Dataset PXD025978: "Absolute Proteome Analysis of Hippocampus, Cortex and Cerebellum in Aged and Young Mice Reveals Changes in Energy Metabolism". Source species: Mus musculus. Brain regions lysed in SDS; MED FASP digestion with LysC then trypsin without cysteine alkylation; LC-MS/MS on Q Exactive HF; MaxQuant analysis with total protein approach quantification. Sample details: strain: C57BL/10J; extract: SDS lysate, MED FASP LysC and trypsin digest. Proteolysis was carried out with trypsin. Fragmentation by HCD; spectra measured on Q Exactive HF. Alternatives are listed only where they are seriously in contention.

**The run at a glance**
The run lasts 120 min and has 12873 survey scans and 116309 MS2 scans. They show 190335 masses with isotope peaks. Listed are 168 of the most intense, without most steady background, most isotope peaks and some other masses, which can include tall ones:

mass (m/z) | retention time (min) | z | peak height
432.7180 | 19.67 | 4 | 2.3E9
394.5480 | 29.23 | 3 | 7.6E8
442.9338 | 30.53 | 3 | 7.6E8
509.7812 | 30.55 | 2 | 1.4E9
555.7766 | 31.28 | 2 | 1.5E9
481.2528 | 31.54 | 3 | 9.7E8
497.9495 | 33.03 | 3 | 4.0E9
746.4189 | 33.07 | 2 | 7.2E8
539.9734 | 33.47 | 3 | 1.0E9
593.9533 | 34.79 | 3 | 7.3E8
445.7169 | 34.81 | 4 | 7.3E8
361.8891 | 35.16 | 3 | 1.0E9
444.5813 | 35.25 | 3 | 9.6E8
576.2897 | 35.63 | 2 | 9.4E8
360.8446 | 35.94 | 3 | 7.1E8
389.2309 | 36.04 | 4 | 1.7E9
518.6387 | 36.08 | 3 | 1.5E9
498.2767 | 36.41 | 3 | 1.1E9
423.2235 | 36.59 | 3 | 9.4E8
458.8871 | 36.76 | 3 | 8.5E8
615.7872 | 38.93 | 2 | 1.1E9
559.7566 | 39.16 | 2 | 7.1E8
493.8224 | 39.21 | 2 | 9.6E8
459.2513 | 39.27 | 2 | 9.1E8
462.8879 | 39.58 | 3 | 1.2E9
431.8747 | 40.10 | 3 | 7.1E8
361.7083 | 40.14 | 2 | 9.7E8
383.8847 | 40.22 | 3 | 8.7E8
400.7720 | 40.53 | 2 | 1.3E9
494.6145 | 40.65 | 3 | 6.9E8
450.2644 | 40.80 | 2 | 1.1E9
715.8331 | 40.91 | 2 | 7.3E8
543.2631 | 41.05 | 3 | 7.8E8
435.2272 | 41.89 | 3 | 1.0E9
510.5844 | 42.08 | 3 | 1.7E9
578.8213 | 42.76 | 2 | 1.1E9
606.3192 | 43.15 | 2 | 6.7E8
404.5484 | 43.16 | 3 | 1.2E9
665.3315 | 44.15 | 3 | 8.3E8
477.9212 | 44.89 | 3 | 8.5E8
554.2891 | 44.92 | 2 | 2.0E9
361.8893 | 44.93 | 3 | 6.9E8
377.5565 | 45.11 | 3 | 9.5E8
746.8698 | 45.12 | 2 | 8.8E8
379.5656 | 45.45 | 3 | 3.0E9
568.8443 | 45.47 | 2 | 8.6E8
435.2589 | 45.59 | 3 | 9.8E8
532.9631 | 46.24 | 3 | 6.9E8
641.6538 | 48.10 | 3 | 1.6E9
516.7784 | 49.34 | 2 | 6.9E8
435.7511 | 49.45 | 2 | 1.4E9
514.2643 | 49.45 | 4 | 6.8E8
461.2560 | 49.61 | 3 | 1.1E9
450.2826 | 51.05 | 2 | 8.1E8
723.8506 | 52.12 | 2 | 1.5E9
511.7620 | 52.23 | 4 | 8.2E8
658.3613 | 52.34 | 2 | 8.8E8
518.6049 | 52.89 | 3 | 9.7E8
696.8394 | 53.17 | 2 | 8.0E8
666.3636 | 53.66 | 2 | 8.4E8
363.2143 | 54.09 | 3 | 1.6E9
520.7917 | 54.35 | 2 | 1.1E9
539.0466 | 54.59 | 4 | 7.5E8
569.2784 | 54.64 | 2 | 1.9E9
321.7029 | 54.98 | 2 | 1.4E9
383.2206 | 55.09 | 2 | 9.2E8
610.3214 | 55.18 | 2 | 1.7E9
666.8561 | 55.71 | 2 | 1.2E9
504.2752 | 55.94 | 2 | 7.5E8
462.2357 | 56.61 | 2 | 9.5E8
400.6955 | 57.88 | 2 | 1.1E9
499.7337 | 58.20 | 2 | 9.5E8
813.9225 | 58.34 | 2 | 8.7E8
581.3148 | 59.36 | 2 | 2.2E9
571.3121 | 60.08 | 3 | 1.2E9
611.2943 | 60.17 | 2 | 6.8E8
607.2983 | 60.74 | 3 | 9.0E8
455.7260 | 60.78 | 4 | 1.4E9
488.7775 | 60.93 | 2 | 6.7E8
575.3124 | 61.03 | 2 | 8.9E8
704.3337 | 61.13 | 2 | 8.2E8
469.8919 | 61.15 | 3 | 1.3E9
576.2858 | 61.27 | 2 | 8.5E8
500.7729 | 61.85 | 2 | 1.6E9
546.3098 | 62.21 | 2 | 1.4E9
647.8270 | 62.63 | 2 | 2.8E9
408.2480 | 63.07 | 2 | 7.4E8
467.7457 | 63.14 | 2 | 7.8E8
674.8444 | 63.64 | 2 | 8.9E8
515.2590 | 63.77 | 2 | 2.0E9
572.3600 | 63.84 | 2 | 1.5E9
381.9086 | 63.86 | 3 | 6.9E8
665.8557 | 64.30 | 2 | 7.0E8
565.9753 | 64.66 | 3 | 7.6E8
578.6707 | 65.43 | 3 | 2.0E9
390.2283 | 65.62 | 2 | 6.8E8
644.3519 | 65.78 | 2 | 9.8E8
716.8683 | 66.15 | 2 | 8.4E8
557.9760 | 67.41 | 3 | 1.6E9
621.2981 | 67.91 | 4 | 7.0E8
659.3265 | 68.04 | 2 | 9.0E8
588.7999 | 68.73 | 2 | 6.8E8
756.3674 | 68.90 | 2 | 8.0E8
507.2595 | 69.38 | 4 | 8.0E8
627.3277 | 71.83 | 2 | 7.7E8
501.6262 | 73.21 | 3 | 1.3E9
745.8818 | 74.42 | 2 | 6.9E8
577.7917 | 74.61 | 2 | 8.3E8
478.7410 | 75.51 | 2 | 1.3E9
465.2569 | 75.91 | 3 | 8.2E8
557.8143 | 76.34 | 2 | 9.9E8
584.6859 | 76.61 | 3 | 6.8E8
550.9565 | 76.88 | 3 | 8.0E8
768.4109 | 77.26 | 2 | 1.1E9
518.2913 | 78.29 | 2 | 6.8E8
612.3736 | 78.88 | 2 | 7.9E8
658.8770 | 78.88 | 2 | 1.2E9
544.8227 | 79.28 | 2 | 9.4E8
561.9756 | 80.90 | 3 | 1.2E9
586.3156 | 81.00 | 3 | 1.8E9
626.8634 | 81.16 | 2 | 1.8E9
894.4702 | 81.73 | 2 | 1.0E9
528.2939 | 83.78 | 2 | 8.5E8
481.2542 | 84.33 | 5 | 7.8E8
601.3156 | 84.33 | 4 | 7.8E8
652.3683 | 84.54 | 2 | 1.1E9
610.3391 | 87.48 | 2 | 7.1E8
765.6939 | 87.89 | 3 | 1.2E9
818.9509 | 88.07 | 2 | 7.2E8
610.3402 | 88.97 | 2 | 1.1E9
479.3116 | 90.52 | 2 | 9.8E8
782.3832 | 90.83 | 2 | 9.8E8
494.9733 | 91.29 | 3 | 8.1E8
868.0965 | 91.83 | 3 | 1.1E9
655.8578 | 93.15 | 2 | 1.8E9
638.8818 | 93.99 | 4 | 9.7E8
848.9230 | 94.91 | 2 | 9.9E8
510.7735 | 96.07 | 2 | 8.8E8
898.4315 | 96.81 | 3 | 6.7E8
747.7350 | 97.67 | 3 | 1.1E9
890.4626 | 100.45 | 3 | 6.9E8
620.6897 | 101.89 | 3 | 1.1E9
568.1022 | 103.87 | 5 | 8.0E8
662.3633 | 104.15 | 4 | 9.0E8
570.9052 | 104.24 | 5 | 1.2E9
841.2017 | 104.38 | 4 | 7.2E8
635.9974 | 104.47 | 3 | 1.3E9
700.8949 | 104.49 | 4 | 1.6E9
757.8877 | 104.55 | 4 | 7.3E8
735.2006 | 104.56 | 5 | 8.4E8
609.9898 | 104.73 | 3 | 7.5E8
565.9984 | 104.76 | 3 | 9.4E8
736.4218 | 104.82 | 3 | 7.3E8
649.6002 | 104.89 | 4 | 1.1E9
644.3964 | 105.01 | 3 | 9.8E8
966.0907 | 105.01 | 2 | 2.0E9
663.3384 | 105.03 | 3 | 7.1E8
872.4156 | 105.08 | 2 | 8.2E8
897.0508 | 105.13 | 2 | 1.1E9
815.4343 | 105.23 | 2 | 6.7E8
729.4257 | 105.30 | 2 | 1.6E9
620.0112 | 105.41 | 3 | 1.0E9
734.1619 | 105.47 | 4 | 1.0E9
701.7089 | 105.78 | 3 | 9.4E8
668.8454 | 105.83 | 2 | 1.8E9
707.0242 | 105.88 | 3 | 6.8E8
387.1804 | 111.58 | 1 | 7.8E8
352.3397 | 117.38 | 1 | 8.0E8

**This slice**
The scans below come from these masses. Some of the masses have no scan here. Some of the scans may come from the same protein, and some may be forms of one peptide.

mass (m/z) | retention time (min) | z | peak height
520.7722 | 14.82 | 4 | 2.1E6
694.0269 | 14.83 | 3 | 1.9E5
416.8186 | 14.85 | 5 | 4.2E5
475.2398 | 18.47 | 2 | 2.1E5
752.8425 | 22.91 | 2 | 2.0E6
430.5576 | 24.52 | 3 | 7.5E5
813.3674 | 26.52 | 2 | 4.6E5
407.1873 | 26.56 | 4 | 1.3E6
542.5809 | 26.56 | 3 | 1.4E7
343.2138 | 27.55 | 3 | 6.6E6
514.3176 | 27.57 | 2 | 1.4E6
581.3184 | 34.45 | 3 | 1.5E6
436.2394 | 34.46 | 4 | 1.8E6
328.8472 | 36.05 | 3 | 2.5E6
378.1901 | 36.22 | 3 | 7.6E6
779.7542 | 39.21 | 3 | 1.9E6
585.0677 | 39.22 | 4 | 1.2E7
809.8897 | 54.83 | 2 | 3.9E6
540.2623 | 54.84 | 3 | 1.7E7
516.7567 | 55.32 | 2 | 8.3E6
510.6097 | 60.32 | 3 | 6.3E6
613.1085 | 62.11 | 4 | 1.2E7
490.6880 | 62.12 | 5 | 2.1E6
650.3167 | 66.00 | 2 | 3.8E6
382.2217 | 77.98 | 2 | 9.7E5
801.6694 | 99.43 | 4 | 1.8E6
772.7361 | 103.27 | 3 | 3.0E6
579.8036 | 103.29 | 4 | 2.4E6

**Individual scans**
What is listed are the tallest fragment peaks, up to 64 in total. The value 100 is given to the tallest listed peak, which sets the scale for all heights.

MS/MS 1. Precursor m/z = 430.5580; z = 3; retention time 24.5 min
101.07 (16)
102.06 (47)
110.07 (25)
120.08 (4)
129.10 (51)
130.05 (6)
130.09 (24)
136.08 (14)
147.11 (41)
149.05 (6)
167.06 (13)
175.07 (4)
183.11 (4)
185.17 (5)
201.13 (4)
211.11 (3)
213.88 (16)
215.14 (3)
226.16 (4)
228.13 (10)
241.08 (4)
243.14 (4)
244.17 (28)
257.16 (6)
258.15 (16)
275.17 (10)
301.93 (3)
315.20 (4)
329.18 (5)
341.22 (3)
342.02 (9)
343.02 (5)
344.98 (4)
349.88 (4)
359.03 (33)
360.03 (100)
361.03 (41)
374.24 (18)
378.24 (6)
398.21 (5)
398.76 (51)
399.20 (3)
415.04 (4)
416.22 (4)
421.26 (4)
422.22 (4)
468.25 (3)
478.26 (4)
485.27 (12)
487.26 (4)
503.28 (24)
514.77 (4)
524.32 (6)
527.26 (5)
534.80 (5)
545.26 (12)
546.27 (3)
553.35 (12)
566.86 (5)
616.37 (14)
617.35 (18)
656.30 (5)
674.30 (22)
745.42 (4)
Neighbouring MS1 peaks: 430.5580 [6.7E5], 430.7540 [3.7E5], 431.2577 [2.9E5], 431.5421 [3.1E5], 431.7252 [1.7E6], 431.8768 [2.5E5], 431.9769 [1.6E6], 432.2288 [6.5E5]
Suggested sequence: KAESEELEVQK
Probability correct: 0.99
From: SRC kinase signaling inhibitor 1 (Srcin1, Q9QWI6)
Peak annotations:
101.07 → Imm-Q
102.06 → Imm-E
129.10 → y1-H2O
130.09 → y1-NH3
147.11 → y1
183.11 → b2-NH3
243.14 → y4-H2O^2
257.16 → y2-H2O
258.15 → y2-NH3
275.17 → y2
329.18 → b3
374.24 → y3
398.21 → b4-H2O
416.22 → b4
485.27 → y4-H2O
503.28 → y4
527.26 → b5-H2O
545.26 → b5
616.37 → y5
656.30 → b6-H2O
674.30 → b6
745.42 → y6

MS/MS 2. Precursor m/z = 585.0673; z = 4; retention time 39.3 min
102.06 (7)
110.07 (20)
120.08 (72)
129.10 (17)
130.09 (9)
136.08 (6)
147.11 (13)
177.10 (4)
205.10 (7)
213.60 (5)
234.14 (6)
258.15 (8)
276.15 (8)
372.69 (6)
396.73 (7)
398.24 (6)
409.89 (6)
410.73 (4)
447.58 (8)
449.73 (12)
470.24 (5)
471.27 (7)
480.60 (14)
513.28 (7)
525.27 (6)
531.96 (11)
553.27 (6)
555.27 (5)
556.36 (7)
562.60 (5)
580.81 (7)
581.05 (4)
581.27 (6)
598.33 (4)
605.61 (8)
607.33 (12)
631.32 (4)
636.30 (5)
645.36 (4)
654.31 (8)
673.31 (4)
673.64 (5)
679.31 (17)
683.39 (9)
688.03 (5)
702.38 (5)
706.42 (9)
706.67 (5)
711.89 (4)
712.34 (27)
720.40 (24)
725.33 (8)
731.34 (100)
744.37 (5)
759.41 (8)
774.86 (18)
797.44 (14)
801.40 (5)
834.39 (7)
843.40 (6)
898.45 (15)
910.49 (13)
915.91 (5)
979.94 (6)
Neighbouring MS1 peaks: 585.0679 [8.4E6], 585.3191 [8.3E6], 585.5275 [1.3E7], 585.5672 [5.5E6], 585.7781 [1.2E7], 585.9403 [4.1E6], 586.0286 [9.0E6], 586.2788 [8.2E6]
Suggested sequence: IQRDVAHNHRLVPGPELEEK
Probability correct: 0.99
From: a variant or close relative of SRC kinase signaling inhibitor 1 (Srcin1, Q9QWI6)
Peak annotations:
102.06 → Imm-E
110.07 → Imm-H
129.10 → y1-H2O
130.09 → y1-NH3
147.11 → y1
258.15 → y2-H2O
276.15 → y2
372.69 → y6^2
409.89 → b10^3
410.73 → b7^2
447.58 → b11^3
449.73 → y8^2
480.60 → b12^3
513.28 → b4
531.96 → b14^3
580.81 → parent-NH3^4
607.33 → b16^3
683.39 → b6
688.03 → b18^3
702.38 → y12^2
711.89 → b12-NH3^2
720.40 → b12^2
744.37 → y6
759.41 → y13^2
797.44 → b14^2
801.40 → y7
898.45 → y8
910.49 → b16^2

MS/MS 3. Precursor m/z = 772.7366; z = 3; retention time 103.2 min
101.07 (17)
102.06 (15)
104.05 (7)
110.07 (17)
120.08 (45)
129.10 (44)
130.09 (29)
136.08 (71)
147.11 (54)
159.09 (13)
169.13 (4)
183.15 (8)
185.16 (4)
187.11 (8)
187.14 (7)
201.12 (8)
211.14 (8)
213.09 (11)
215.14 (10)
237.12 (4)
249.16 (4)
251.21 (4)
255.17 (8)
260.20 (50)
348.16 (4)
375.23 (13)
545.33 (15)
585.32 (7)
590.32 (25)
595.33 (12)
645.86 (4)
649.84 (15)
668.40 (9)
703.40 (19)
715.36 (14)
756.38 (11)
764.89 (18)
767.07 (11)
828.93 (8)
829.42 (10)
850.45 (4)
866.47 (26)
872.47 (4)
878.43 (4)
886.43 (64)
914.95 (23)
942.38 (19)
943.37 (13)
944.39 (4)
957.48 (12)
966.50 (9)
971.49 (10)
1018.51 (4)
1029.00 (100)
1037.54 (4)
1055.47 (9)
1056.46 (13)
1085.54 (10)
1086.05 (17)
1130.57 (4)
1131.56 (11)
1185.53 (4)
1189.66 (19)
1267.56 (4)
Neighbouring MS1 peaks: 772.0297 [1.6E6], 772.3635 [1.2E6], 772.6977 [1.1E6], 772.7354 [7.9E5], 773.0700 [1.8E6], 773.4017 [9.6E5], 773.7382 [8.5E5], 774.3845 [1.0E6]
Suggested sequence: RLREMSPLWEMVQDGIDLK
Probability correct: 0.99
From: Cysteine desulfurase (Nfs1, Q9Z1J3)
Peak annotations:
101.07 → Imm-Q
102.06 → Imm-E
104.05 → Imm-M
129.10 → y1-H2O
130.09 → y1-NH3
147.11 → y1
159.09 → Imm-W
183.15 → int. PL-CO
211.14 → int. PL
260.20 → y2
375.23 → y3
545.33 → y5
585.32 → b9^2
649.84 → b10^2
715.36 → b11^2
756.38 → b6-NH3
764.89 → b12^2
767.07 → parent-NH3^3
828.93 → b13^2
886.43 → b14^2
914.95 → b15^2
971.49 → b16^2
1018.51 → y9
1029.00 → b17^2
1085.54 → b18^2
Further peaks fit a co-eluting peptide: NDPHLCDFIETYYLSEQVK (3+, m/z 772.03): y5 590.32, y6 703.40, y7 866.47, b8 942.38, b9 1055.47, y9 1130.57

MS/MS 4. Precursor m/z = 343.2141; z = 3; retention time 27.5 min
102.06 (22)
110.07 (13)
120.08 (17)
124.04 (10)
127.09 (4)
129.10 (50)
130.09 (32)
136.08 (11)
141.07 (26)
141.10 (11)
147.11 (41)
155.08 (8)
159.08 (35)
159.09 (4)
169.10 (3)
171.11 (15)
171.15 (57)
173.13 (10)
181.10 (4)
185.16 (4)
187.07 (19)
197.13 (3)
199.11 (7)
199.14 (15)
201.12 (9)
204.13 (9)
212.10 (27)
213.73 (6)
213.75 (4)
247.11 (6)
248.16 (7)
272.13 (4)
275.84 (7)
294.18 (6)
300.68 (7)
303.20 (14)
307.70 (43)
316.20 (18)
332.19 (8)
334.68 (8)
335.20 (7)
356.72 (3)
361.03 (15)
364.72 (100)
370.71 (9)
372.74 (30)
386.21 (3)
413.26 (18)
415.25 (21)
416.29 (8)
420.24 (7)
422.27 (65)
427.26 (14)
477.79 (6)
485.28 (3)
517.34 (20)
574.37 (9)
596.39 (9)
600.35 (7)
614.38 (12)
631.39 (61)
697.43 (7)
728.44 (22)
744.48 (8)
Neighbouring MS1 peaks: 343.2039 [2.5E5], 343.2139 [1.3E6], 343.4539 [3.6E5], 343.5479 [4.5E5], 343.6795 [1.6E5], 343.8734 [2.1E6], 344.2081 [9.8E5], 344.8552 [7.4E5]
Suggested sequence: VVTPGASRLK
Probability correct: 0.99
From: SRC kinase signaling inhibitor 1 (Srcin1, Q9QWI6)
Peak annotations:
129.10 → y1-H2O
130.09 → y1-NH3
147.11 → y1
171.15 → a2
199.14 → b2
316.20 → y6^2
364.72 → y7^2
415.25 → y8^2
574.37 → y5
631.39 → y6
728.44 → y7

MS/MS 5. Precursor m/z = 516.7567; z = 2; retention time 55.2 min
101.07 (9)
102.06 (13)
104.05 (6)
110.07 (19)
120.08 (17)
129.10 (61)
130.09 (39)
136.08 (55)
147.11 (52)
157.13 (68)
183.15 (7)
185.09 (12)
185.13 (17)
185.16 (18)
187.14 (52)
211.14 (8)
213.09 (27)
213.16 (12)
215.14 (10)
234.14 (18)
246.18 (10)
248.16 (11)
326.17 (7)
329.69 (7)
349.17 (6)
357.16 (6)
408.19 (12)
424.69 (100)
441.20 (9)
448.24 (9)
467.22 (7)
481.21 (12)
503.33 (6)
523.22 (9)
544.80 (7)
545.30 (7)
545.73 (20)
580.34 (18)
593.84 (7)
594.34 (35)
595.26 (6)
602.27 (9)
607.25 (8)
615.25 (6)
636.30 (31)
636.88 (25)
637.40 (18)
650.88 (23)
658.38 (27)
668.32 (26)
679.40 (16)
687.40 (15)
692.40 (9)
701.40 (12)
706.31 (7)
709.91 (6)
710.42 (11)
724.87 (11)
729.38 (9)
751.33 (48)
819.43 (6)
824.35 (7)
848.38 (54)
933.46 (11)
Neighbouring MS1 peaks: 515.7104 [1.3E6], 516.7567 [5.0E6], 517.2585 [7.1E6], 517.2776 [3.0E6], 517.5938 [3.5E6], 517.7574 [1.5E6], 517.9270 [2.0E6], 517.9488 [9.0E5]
Suggested sequence: AIPDLDCASK
Probability correct: 0.99
From: SRC kinase signaling inhibitor 1 (Srcin1, Q9QWI6)
Peak annotations:
129.10 → y1-H2O
130.09 → y1-NH3
147.11 → y1
157.13 → a2
185.13 → b2
234.14 → y2
326.17 → int. IPD
408.19 → y4
424.69 → y8^2
441.20 → int. PDLD
523.22 → y5
615.25 → int. PDLDCA
636.30 → y6
751.33 → y7
848.38 → y8

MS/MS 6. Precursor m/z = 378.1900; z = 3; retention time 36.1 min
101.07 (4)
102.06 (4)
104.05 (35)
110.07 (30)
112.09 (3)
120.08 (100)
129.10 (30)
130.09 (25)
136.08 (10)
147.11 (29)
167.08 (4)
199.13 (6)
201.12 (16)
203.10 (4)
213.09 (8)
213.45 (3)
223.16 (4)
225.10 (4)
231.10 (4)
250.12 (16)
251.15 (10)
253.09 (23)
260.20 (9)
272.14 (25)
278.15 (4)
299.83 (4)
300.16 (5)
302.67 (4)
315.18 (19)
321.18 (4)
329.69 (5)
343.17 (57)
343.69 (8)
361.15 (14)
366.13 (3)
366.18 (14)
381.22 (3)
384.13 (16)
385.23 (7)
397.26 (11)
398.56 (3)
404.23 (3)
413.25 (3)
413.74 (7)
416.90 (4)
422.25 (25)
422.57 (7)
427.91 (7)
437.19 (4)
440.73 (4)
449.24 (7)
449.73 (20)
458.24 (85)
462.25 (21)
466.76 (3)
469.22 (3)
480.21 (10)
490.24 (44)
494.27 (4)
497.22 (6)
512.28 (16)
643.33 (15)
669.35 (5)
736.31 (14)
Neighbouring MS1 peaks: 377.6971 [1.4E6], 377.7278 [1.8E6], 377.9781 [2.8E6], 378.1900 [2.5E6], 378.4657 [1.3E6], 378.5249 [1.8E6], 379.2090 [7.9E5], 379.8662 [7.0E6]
Suggested sequence: RDAFMDHLK
Probability correct: 0.99
From: SRC kinase signaling inhibitor 1 (Srcin1, Q9QWI6)
Peak annotations:
104.05 → Imm-M
110.07 → Imm-H
112.09 → Imm-R-NH3
120.08 → Imm-F
129.10 → y1-H2O
130.09 → y1-NH3
147.11 → y1
199.13 → y3^2
223.16 → int. HL-CO
225.10 → int. DH-CO
251.15 → int. HL
253.09 → int. DH
260.20 → y2
272.14 → b2
315.18 → a3
343.17 → b3
366.18 → int. DHL
384.13 → int. MDH
397.26 → y3
437.19 → b7^2
462.25 → a4
490.24 → b4
494.27 → y4-H2O
497.22 → int. MDHL
512.28 → y4
643.33 → y5
736.31 → b6

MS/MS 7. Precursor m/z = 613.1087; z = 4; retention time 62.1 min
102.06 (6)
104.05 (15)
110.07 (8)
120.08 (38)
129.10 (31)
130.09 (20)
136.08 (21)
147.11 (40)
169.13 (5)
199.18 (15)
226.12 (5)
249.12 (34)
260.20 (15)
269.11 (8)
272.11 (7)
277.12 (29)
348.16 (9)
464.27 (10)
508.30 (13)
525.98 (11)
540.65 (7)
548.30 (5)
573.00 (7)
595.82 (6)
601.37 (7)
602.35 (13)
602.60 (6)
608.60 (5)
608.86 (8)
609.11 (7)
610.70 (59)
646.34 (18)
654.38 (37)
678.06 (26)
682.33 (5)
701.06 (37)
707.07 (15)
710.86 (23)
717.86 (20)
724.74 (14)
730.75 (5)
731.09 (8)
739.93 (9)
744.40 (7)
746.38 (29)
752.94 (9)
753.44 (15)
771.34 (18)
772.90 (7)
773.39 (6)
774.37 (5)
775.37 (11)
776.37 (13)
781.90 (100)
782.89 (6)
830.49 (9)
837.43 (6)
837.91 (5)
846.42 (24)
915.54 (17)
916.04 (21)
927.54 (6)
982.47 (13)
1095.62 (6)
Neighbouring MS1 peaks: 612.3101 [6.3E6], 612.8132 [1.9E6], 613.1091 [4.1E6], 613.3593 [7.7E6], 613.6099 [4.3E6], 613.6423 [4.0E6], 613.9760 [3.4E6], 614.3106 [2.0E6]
Suggested sequence: LRRAVSEVVRPASTPPIMASAIK
Probability correct: 0.90
From: SRC kinase signaling inhibitor 1 (Srcin1, Q9QWI6)
Peak annotations:
102.06 → Imm-E
104.05 → Imm-M
129.10 → y1-H2O
130.09 → y1-NH3
147.11 → y1
260.20 → y2
464.27 → y9^2
508.30 → b14^3
540.65 → b15^3
573.00 → b16^3
608.60 → parent-H2O^4
608.86 → parent-NH3^4
609.11 → parent-NH3^4 iso1
610.70 → b17^3
654.38 → b18^3
678.06 → b19^3
707.07 → b20^3
730.75 → b21^3
731.09 → b21^3 iso1
752.94 → b14-H2O^2
753.44 → b14-NH3^2
830.49 → y8
915.54 → b17^2
916.04 → b17^2 iso1
927.54 → y9
1095.62 → b21^2

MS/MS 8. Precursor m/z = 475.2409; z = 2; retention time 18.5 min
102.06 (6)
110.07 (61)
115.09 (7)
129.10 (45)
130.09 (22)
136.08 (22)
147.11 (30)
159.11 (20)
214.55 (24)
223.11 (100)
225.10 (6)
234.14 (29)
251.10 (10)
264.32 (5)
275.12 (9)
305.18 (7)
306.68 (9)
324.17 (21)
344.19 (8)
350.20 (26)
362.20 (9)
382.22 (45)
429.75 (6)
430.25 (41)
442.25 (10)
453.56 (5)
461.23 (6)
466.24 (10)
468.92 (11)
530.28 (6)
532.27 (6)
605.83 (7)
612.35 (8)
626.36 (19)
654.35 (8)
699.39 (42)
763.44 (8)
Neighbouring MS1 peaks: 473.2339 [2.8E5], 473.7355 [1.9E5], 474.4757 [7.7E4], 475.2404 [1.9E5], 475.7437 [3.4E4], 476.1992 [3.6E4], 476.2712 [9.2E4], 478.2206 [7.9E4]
Suggested sequence: KSWQDASK
Probability correct: 0.90
From: Interferon-induced very large GTPase 1 (Gvin1, Q80SU7)
Peak annotations:
129.10 → y1-H2O
130.09 → y1-NH3
147.11 → y1
234.14 → y2
305.18 → y3
466.24 → parent-H2O^2
530.28 → b4

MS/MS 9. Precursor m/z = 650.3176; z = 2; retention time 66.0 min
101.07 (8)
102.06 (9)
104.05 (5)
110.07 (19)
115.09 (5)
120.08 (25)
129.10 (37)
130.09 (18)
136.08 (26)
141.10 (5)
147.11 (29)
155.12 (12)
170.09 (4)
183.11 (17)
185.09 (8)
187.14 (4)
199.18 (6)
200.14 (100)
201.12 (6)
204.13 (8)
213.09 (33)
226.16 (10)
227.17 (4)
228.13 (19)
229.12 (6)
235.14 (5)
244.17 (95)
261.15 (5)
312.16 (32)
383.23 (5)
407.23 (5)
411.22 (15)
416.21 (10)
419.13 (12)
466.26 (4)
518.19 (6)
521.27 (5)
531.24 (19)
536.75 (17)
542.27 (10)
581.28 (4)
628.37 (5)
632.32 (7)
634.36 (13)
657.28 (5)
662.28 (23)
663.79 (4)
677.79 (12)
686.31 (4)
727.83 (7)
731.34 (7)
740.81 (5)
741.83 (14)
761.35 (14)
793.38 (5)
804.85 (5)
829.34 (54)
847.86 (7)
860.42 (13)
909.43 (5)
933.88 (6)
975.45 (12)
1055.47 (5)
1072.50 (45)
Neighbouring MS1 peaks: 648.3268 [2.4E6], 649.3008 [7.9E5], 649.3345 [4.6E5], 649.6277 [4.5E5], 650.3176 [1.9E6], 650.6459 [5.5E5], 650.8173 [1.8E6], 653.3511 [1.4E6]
Suggested sequence: NLPDVVMN(deam)GDPK
Probability correct: 0.99
From: Cysteine desulfurase (Nfs1, Q9Z1J3)
Peak annotations:
104.05 → Imm-M
129.10 → y1-H2O
130.09 → y1-NH3
147.11 → y1
185.09 → int. PD-CO
200.14 → a2
213.09 → int. PD
226.16 → y2-H2O
228.13 → b2
244.17 → y2
312.16 → int. PDV
411.22 → int. PDVV
416.21 → y4
419.13 → int. MN(deam)GD
521.27 → b5-H2O
531.24 → y5
536.75 → y10^2
542.27 → int. PDVVM
662.28 → y6
761.35 → y7
860.42 → y8
975.45 → y9
1055.47 → y10-NH3
1072.50 → y10

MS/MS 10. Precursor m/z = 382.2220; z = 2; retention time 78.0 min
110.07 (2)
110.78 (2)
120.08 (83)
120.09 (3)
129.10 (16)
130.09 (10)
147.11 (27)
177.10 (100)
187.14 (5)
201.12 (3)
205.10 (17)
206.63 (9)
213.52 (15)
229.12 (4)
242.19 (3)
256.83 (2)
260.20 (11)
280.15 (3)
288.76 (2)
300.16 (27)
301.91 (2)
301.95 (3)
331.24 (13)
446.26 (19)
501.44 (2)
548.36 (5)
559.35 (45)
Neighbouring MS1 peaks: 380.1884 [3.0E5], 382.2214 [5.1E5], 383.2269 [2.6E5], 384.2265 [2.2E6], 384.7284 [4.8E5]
Suggested sequence: GFLDALK
Probability correct: 0.99
From: Palmitoyltransferase ZDHHC14 (Zdhhc14, Q8BQQ1)
Peak annotations:
120.08 → Imm-F
129.10 → y1-H2O
130.09 → y1-NH3
147.11 → y1
177.10 → a2
201.12 → int. LD-CO
205.10 → b2
229.12 → int. LD
242.19 → y2-H2O
260.20 → y2
300.16 → int. LDA
331.24 → y3
446.26 → y4
559.35 → y5

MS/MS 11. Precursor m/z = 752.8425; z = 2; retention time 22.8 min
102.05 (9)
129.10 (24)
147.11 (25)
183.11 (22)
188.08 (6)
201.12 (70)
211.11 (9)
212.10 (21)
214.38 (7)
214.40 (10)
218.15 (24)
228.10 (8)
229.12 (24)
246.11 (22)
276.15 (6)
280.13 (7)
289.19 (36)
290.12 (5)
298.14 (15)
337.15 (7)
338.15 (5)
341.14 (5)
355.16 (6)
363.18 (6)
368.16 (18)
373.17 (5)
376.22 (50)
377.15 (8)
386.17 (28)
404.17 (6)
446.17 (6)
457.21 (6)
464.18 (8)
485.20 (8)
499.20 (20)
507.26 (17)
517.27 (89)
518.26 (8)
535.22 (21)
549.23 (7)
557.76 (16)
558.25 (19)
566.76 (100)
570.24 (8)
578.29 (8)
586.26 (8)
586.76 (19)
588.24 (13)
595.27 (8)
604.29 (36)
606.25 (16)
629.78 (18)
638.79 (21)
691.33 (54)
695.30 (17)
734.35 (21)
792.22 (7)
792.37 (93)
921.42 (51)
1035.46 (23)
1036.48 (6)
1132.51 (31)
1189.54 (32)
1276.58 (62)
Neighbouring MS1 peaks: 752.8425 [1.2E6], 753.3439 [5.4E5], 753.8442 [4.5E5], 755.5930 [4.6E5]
Suggested sequence: EVSGPNETSSPGSEK
Probability correct: 0.99
From: SRC kinase signaling inhibitor 1 (Srcin1, Q9QWI6)
Peak annotations:
102.05 → a1
129.10 → y1-H2O
147.11 → y1
201.12 → a2
211.11 → b2-H2O
212.10 → int. PN
229.12 → b2
276.15 → y2
298.14 → b3-H2O
341.14 → int. PNE
355.16 → b4-H2O
363.18 → y3
373.17 → b4
517.27 → y5
557.76 → y11-H2O^2
558.25 → y11-NH3^2
566.76 → y11^2
586.26 → y12-H2O^2
586.76 → y12-NH3^2
595.27 → y12^2
604.29 → y6
629.78 → y13-H2O^2
638.79 → y13^2
691.33 → y7
695.30 → b7-H2O
792.37 → y8
921.42 → y9
1035.46 → y10
1132.51 → y11
1189.54 → y12
1276.58 → y13

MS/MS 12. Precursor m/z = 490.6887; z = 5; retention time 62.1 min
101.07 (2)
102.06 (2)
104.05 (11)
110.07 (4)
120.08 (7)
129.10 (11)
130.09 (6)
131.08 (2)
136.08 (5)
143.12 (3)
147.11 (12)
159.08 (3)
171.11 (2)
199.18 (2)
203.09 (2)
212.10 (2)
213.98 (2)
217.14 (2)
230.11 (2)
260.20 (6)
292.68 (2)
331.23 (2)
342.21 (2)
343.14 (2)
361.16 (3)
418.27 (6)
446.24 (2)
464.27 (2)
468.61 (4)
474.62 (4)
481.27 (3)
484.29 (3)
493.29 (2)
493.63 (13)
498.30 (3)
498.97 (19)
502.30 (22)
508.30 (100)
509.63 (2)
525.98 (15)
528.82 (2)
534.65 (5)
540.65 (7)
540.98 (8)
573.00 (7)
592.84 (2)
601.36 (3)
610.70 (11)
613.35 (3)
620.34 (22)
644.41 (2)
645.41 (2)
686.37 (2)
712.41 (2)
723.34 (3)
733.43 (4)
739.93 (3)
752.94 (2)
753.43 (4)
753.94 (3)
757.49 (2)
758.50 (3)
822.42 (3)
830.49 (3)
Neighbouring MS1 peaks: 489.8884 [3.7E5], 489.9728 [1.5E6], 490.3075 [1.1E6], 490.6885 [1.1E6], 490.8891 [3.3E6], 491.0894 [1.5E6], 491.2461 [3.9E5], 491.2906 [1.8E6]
Same neutral mass as scan 7, at another charge and at about the same time. Shared peaks include that scan's b14^3, b15^3, b16^3, b17^3, y1, y2, y8 and y9^2.
Suggested sequence: LRRAVSEVVRPASTPPIMASAIK
Probability correct: 0.90
From: SRC kinase signaling inhibitor 1 (Srcin1, Q9QWI6)
Peak annotations:
102.06 → Imm-E
104.05 → Imm-M
129.10 → y1-H2O
130.09 → y1-NH3
131.08 → int. AS-CO
143.12 → int. AV-CO
147.11 → y1
159.08 → int. AS
171.11 → int. AV
203.09 → int. MA
212.10 → int. ASA-H2O
230.11 → int. ASA
260.20 → y2
331.23 → y3
342.21 → b6^2
361.16 → int. MASA
418.27 → y4
464.27 → y9^2
474.62 → b13^3
484.29 → int. EVVR
508.30 → b14^3
540.65 → b15^3
540.98 → b15^3 iso1
573.00 → b16^3
610.70 → b17^3
620.34 → y6
733.43 → y7
752.94 → b14-H2O^2
753.43 → b14-NH3^2
830.49 → y8

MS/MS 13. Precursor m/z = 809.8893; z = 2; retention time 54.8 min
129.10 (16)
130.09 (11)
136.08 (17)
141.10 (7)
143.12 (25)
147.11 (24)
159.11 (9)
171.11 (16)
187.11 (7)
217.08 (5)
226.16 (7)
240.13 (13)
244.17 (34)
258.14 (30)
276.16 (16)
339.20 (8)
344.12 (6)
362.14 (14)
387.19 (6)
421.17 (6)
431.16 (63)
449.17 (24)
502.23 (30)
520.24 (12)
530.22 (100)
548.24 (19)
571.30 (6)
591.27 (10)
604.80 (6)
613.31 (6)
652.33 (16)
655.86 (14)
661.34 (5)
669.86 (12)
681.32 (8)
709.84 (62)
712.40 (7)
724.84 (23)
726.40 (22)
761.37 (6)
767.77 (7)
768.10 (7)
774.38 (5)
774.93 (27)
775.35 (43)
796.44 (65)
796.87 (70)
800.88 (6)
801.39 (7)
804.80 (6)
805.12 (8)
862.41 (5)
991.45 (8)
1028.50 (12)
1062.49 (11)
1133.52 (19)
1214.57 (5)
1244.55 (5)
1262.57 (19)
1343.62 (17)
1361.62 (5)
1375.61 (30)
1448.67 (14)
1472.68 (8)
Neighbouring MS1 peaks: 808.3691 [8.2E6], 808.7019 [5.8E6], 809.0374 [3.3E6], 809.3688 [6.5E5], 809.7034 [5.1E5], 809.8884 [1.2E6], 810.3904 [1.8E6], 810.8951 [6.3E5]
Suggested sequence: AVSVEAAERDWEEK
Probability correct: 0.99
From: SRC kinase signaling inhibitor 1 (Srcin1, Q9QWI6)
Peak annotations:
129.10 → y1-H2O
130.09 → y1-NH3
143.12 → a2
147.11 → y1
171.11 → b2
240.13 → b3-H2O
258.14 → b3
276.16 → y2
339.20 → b4-H2O
387.19 → y3-H2O
431.16 → int. DWE
591.27 → y4
681.32 → y11^2
724.84 → y12^2
800.88 → parent-H2O^2
801.39 → parent-NH3^2
862.41 → y6
991.45 → y7
1028.50 → b10
1062.49 → y8
1133.52 → y9
1214.57 → b11
1244.55 → y10-H2O
1262.57 → y10
1343.62 → b12
1361.62 → y11
1448.67 → y12
1472.68 → b13

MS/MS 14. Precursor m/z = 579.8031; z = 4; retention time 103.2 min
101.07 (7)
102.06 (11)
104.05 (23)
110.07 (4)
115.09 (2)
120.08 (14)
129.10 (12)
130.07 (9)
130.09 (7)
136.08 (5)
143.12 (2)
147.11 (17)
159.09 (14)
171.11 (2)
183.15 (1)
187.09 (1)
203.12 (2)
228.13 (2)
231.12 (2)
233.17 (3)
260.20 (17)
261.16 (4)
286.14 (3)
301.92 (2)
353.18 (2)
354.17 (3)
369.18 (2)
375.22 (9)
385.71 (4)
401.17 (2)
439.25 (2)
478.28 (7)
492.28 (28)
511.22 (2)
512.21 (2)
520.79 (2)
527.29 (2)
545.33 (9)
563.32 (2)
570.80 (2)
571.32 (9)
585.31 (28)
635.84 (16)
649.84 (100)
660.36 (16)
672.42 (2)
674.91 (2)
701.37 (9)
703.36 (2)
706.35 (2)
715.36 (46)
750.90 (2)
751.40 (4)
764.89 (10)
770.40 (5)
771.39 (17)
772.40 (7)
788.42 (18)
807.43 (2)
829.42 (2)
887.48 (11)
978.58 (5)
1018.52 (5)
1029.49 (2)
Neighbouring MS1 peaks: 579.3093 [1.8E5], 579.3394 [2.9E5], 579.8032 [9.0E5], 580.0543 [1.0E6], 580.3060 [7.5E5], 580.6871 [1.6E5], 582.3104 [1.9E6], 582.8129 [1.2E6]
Same neutral mass as scan 3, in a different charge state and at about the same time. The peaks in common include that scan's b10^2, b11^2, b12^2, y1, y2, y3, y5 and y9.
Suggested sequence: RLREMSPLWEMVQDGIDLK
Probability correct: 0.99
From: Cysteine desulfurase (Nfs1, Q9Z1J3)
Peak annotations:
101.07 → Imm-Q
102.06 → Imm-E
104.05 → Imm-M
129.10 → y1-H2O
130.09 → y1-NH3
143.12 → int. GI-CO
147.11 → y1
159.09 → Imm-W
171.11 → int. GI
203.12 → int. MV-CO
228.13 → int. VQ
231.12 → int. MV
260.20 → y2
286.14 → int. DGI
375.22 → y3
385.71 → y7-H2O^2
401.17 → int. DGID
492.28 → b8^2
545.33 → y5
585.31 → b9^2
649.84 → b10^2
660.36 → y6
706.35 → b11-H2O^2
715.36 → b11^2
764.89 → b12^2
770.40 → y7-H2O
771.39 → y7-NH3
772.40 → y13^2
788.42 → y7
887.48 → y8
1018.52 → y9

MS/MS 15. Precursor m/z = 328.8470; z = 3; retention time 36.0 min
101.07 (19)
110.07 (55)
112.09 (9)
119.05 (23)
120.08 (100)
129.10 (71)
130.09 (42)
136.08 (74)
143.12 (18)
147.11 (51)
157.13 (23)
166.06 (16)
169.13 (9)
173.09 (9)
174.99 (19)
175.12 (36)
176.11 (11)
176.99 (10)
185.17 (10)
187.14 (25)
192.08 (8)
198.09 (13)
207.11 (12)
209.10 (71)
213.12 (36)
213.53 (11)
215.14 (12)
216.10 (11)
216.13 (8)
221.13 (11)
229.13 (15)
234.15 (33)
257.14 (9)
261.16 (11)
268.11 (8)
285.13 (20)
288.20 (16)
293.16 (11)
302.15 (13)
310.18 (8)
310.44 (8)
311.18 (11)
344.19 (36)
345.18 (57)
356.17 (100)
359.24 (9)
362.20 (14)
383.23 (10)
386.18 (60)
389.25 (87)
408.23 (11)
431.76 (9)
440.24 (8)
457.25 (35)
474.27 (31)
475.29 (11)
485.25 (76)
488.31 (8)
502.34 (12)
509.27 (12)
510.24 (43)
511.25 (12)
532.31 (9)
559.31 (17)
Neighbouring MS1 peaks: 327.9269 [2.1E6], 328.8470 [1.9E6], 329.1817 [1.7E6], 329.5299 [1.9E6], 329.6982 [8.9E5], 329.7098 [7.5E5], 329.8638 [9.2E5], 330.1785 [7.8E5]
Suggested sequence: AHFPGLQSK
Probability correct: 0.99
From: SRC kinase signaling inhibitor 1 (Srcin1, Q9QWI6)
Peak annotations:
101.07 → Imm-Q
110.07 → Imm-H
120.08 → Imm-F
129.10 → y1-H2O
130.09 → y1-NH3
147.11 → y1
173.09 → y3-NH3^2
198.09 → int. QS-H2O
209.10 → b2
216.10 → int. QS
216.13 → y2-H2O
234.15 → y2
257.14 → int. HF-CO
285.13 → int. HF
302.15 → int. FPG
344.19 → y3-H2O
345.18 → y3-NH3
356.17 → b3
362.20 → y3
457.25 → y8^2
475.29 → y4
510.24 → b5
532.31 → y5
Further peaks fit a co-eluting peptide: NRDVITLR (3+, m/z 329.53): y1 175.12, y2 288.20, b3 386.18, y3 389.25, b4 485.25, y4 502.34

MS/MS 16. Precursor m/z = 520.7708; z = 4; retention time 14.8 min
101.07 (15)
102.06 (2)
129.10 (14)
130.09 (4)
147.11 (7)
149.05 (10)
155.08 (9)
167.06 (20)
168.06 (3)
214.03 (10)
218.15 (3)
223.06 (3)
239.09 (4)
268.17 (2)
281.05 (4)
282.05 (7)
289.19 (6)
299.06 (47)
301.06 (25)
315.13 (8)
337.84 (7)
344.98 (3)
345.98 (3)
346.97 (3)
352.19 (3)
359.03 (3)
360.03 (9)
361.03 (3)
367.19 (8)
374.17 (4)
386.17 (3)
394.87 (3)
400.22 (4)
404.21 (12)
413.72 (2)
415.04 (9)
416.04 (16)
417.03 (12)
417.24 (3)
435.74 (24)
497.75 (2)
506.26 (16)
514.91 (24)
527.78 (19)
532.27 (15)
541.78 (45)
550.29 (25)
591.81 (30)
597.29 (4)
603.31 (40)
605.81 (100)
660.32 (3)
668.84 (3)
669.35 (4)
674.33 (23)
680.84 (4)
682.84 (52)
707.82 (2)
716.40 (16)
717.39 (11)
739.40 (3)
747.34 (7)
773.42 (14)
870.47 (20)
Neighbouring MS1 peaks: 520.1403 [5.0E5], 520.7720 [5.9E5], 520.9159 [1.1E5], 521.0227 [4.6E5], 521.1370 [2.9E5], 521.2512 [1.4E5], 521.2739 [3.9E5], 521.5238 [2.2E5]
Suggested sequence: TRSSRHTQGAQPGLADQAAK
Probability correct: 0.99
From: SRC kinase signaling inhibitor 1 (Srcin1, Q9QWI6)
Peak annotations:
101.07 → Imm-Q
129.10 → y1-H2O
130.09 → y1-NH3
147.11 → y1
155.08 → int. PG
218.15 → y2
268.17 → int. PGL
289.19 → y3
315.13 → int. ADQ
337.84 → b9^3
386.17 → int. ADQA
400.22 → y4-NH3
404.21 → b11^3
413.72 → b7^2
417.24 → y4
435.74 → y9^2
497.75 → b9-NH3^2
506.26 → b9^2
532.27 → y5
541.78 → b10^2
550.29 → y16^3
597.29 → b11-NH3^2
603.31 → y6
605.81 → b11^2
669.35 → y14-H2O^2
674.33 → b13-NH3^2
682.84 → b13^2
716.40 → y7
773.42 → y8
870.47 → y9

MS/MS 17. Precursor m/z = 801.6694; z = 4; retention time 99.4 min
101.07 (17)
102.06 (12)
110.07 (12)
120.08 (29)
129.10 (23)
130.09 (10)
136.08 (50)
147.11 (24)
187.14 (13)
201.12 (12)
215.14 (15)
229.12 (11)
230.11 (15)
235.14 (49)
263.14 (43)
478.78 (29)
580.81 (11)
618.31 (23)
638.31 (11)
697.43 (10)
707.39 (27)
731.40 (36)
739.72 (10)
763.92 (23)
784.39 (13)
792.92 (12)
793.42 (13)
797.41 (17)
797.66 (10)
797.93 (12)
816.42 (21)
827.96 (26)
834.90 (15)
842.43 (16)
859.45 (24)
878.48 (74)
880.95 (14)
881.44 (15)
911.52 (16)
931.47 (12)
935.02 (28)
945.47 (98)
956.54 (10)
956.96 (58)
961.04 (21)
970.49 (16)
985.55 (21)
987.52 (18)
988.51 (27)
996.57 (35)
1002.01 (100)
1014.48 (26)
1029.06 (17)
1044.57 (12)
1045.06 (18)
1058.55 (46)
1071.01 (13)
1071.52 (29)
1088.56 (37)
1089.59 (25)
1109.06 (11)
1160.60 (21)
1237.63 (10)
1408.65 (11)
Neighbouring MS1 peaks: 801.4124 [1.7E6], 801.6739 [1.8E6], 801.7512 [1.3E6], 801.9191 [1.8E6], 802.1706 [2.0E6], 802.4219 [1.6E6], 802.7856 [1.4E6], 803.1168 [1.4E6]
Suggested sequence: TLVEEERLRYLNDEELITQQLNDLEK
Probability correct: 0.90
From: SRC kinase signaling inhibitor 1 (Srcin1, Q9QWI6)
Peak annotations:
101.07 → Imm-Q
102.06 → Imm-E
129.10 → y1-H2O
130.09 → y1-NH3
136.08 → Imm-Y
147.11 → y1
187.14 → a2
201.12 → int. VE-CO
215.14 → b2
229.12 → int. VE
230.11 → int. TQ
618.31 → y5
731.40 → y6
739.72 → b18^3
797.41 → parent-NH3^4
797.66 → parent-NH3^4 iso1
816.42 → b13^2
842.43 → y7-NH3
859.45 → y7
880.95 → b14^2
945.47 → b15^2
970.49 → y8-NH3
987.52 → y8
1002.01 → b16^2
1058.55 → b17^2
1088.56 → y9

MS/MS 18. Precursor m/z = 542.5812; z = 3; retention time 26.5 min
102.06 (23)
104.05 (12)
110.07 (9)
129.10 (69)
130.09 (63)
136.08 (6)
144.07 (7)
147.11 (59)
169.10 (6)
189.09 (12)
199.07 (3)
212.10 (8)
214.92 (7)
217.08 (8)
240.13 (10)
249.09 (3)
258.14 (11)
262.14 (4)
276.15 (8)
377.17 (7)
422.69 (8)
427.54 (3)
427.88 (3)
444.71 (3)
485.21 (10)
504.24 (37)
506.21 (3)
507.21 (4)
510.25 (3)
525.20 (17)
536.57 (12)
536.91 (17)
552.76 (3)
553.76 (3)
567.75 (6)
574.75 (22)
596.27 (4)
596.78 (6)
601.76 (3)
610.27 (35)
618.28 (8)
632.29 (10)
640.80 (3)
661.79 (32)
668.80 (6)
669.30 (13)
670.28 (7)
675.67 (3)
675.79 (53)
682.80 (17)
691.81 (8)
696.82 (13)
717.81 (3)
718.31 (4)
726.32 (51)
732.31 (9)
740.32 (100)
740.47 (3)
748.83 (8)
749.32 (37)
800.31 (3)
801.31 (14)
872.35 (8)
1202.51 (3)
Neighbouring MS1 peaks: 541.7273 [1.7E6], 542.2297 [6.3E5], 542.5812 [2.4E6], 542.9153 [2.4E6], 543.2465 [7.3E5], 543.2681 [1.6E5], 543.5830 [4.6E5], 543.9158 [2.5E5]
Suggested sequence: DTETRERMEAMEK
Probability correct: 0.99
From: SRC kinase signaling inhibitor 1 (Srcin1, Q9QWI6)
Peak annotations:
102.06 → Imm-E
104.05 → Imm-M
129.10 → y1-H2O
130.09 → y1-NH3
147.11 → y1
189.09 → a2
199.07 → b2-H2O
217.08 → b2
258.14 → y2-H2O
276.15 → y2
427.54 → y10^3
427.88 → y10^3 iso1
444.71 → b7^2
504.24 → y12^3
536.57 → parent-H2O^3
536.91 → parent-NH3^3
574.75 → b9^2
601.76 → b10-NH3^2
610.27 → b10^2
632.29 → y10-NH3^2
675.79 → b11^2
696.82 → y11-NH3^2
732.31 → b6
740.32 → b12^2
1202.51 → b10-NH3

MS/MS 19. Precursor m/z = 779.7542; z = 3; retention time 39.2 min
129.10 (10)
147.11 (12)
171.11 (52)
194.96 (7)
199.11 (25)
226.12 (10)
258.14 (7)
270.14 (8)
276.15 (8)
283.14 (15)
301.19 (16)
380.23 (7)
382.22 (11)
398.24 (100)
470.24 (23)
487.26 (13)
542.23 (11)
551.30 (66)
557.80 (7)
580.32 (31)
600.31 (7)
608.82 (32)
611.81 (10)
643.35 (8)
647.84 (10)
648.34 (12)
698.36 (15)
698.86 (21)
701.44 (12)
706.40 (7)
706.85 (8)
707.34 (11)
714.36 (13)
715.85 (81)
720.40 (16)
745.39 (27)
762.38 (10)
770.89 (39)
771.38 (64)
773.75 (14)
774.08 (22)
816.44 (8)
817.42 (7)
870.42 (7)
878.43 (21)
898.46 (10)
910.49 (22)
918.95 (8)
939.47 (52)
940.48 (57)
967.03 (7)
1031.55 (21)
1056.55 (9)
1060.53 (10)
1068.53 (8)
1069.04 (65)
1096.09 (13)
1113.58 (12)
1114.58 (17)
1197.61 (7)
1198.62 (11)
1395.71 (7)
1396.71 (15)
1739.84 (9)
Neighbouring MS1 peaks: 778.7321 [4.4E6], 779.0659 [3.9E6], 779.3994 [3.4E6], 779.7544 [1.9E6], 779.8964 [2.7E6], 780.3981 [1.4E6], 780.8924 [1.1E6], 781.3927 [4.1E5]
The same neutral mass as scan 2, at another charge and at about the same time. Shared peaks include that scan's b12^2, b16^2, y1, y2 and y8.
Suggested sequence: IQRDVAHNHRLVPGPELEEK
Probability correct: 0.90
From: a variant or close relative of SRC kinase signaling inhibitor 1 (Srcin1, Q9QWI6)
Peak annotations:
129.10 → y1-H2O
147.11 → y1
258.14 → y2-H2O
276.15 → y2
720.40 → b12^2
773.75 → parent-H2O^3
774.08 → parent-NH3^3
898.46 → y8
910.49 → b16^2
967.03 → b17^2
1031.55 → b18^2
1096.09 → b19^2
Further peaks fit a co-eluting peptide: TPPQRPPPQGGPGQPQGMQPPGK (3+, m/z 778.73): b2 199.11, y3 301.19, y4 398.24, b5 580.32, y7 714.36, y9 939.47, b10 1056.55, b11 1113.58, b14 1395.71

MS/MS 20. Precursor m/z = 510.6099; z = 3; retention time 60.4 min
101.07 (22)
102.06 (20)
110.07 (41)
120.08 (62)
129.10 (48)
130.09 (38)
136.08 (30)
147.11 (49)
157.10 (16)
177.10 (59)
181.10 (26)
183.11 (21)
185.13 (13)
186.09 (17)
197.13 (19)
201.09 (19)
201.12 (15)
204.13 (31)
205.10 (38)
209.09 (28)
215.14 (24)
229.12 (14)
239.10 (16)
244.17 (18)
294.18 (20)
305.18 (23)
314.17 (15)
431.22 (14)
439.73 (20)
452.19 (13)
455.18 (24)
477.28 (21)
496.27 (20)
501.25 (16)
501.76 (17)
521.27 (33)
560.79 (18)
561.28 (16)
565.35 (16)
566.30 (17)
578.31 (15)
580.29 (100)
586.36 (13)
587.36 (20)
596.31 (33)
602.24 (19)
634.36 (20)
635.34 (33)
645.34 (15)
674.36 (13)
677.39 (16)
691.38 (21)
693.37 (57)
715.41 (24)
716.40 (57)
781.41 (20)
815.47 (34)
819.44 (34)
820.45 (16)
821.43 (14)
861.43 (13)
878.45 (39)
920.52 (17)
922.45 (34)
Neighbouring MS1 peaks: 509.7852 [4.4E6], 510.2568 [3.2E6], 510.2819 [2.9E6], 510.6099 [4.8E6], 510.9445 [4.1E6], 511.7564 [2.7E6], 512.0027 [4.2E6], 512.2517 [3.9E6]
Suggested sequence: QPIAEIGQICSSRK
Probability correct: 0.99
From: Cysteine desulfurase (Nfs1, Q9Z1J3)
Peak annotations:
101.07 → a1
102.06 → Imm-E
129.10 → y1-H2O
130.09 → y1-NH3
147.11 → y1
209.09 → b2-NH3
314.17 → int. IAE
431.22 → y8-NH3^2
439.73 → y8^2
477.28 → y4
496.27 → y9^2
521.27 → b5-H2O
560.79 → y10^2
580.29 → y5
596.31 → y11^2
634.36 → b6-H2O
635.34 → b6-NH3
691.38 → b7-H2O
693.37 → y6
819.44 → b8-H2O
821.43 → y7
861.43 → y8-NH3
878.45 → y8

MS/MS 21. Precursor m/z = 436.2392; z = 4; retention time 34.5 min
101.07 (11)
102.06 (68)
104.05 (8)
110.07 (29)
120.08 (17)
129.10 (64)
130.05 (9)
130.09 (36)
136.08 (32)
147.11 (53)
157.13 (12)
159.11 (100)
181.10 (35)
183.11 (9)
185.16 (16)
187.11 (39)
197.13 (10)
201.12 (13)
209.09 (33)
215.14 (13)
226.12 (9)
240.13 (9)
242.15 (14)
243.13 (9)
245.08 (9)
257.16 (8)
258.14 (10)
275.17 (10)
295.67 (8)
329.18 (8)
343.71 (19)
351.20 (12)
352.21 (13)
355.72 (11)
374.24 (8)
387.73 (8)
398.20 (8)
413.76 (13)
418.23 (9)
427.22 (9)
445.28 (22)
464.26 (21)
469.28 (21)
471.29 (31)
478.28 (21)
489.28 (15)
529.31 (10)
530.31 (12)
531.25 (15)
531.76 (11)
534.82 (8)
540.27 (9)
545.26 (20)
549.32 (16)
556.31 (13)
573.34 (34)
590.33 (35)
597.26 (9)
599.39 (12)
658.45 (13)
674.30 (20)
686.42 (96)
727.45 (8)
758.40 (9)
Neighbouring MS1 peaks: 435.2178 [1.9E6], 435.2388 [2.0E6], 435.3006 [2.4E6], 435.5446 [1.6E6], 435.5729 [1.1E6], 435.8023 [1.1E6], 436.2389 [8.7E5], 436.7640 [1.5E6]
Against scan 1, this peptide measures about 452.28 Da heavier. Shared peaks include scan 1's b3, b5, b6 and y1. Shifted by that mass: that scan's y2 to 727.45 (y6 here).
Suggested sequence: KAESEELEVQKPQVK
Probability correct: 0.90
Other contenders: KAESEELEVQKPVQK (confidence 0.05)
Two adjacent residues could be the other way round.
From: SRC kinase signaling inhibitor 1 (Srcin1, Q9QWI6)
Peak annotations (first sequence):
101.07 → Imm-Q
102.06 → Imm-E
129.10 → y1-H2O
130.09 → y1-NH3
147.11 → y1
183.11 → b2-NH3
329.18 → b3
355.72 → y6-NH3^2
374.24 → y3
398.20 → b4-H2O
413.76 → y7^2
469.28 → y8-H2O^2
471.29 → y4
478.28 → y8^2
534.82 → y9^2
545.26 → b5
599.39 → y5
674.30 → b6
727.45 → y6

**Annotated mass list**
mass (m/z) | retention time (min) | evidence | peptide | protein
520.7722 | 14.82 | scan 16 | TRSSRHTQGAQPGLADQAAK | Srcin1
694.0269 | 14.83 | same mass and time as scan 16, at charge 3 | TRSSRHTQGAQPGLADQAAK | Srcin1
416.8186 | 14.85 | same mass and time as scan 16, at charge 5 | TRSSRHTQGAQPGLADQAAK | Srcin1
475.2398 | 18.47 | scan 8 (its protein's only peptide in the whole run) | KSWQDASK | Gvin1 (rests on one peptide)
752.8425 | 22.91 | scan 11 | EVSGPNETSSPGSEK | Srcin1
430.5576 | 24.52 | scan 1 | KAESEELEVQK | Srcin1
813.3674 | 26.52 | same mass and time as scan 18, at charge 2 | DTETRERMEAMEK | Srcin1
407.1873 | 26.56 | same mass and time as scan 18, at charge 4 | DTETRERMEAMEK | Srcin1
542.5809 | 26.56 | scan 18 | DTETRERMEAMEK | Srcin1
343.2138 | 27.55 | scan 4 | VVTPGASRLK | Srcin1
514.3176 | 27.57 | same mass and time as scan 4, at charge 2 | VVTPGASRLK | Srcin1
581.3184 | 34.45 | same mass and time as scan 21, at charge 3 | KAESEELEVQKPQVK | Srcin1
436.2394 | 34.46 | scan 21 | KAESEELEVQKPQVK | Srcin1
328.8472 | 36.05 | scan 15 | AHFPGLQSK | Srcin1
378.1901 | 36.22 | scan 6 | RDAFMDHLK | Srcin1
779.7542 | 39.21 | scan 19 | IQRDVAHNHRLVPGPELEEK | a variant or close relative of Srcin1
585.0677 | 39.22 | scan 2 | IQRDVAHNHRLVPGPELEEK | a variant or close relative of Srcin1
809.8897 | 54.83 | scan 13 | AVSVEAAERDWEEK | Srcin1
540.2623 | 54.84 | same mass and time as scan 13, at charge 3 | AVSVEAAERDWEEK | Srcin1
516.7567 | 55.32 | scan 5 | AIPDLDCASK | Srcin1
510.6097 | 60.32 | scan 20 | QPIAEIGQICSSRK | Nfs1
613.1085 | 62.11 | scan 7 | LRRAVSEVVRPASTPPIMASAIK | Srcin1
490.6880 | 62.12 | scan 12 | LRRAVSEVVRPASTPPIMASAIK | Srcin1
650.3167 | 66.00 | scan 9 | NLPDVVMN(deam)GDPK | Nfs1
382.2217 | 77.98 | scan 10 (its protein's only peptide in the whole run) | GFLDALK | Zdhhc14 (rests on one peptide)
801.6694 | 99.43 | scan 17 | TLVEEERLRYLNDEELITQQLNDLEK | Srcin1
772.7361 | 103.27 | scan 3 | RLREMSPLWEMVQDGIDLK | Nfs1
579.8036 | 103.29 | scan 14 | RLREMSPLWEMVQDGIDLK | Nfs1

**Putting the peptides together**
- Scans 1, 2, 4, 5, 6, 7, 11, 12, 13, 15, 16, 17, 18, 19 and 21: 13 peptides of SRC kinase signaling inhibitor 1 (Srcin1, Q9QWI6) or of its close relatives.
- Scans 3, 9, 14 and 20: 3 peptides of Cysteine desulfurase (Nfs1, Q9Z1J3). These scans cover residues 215-228, 338-349 and 434-452 of its 459 residues.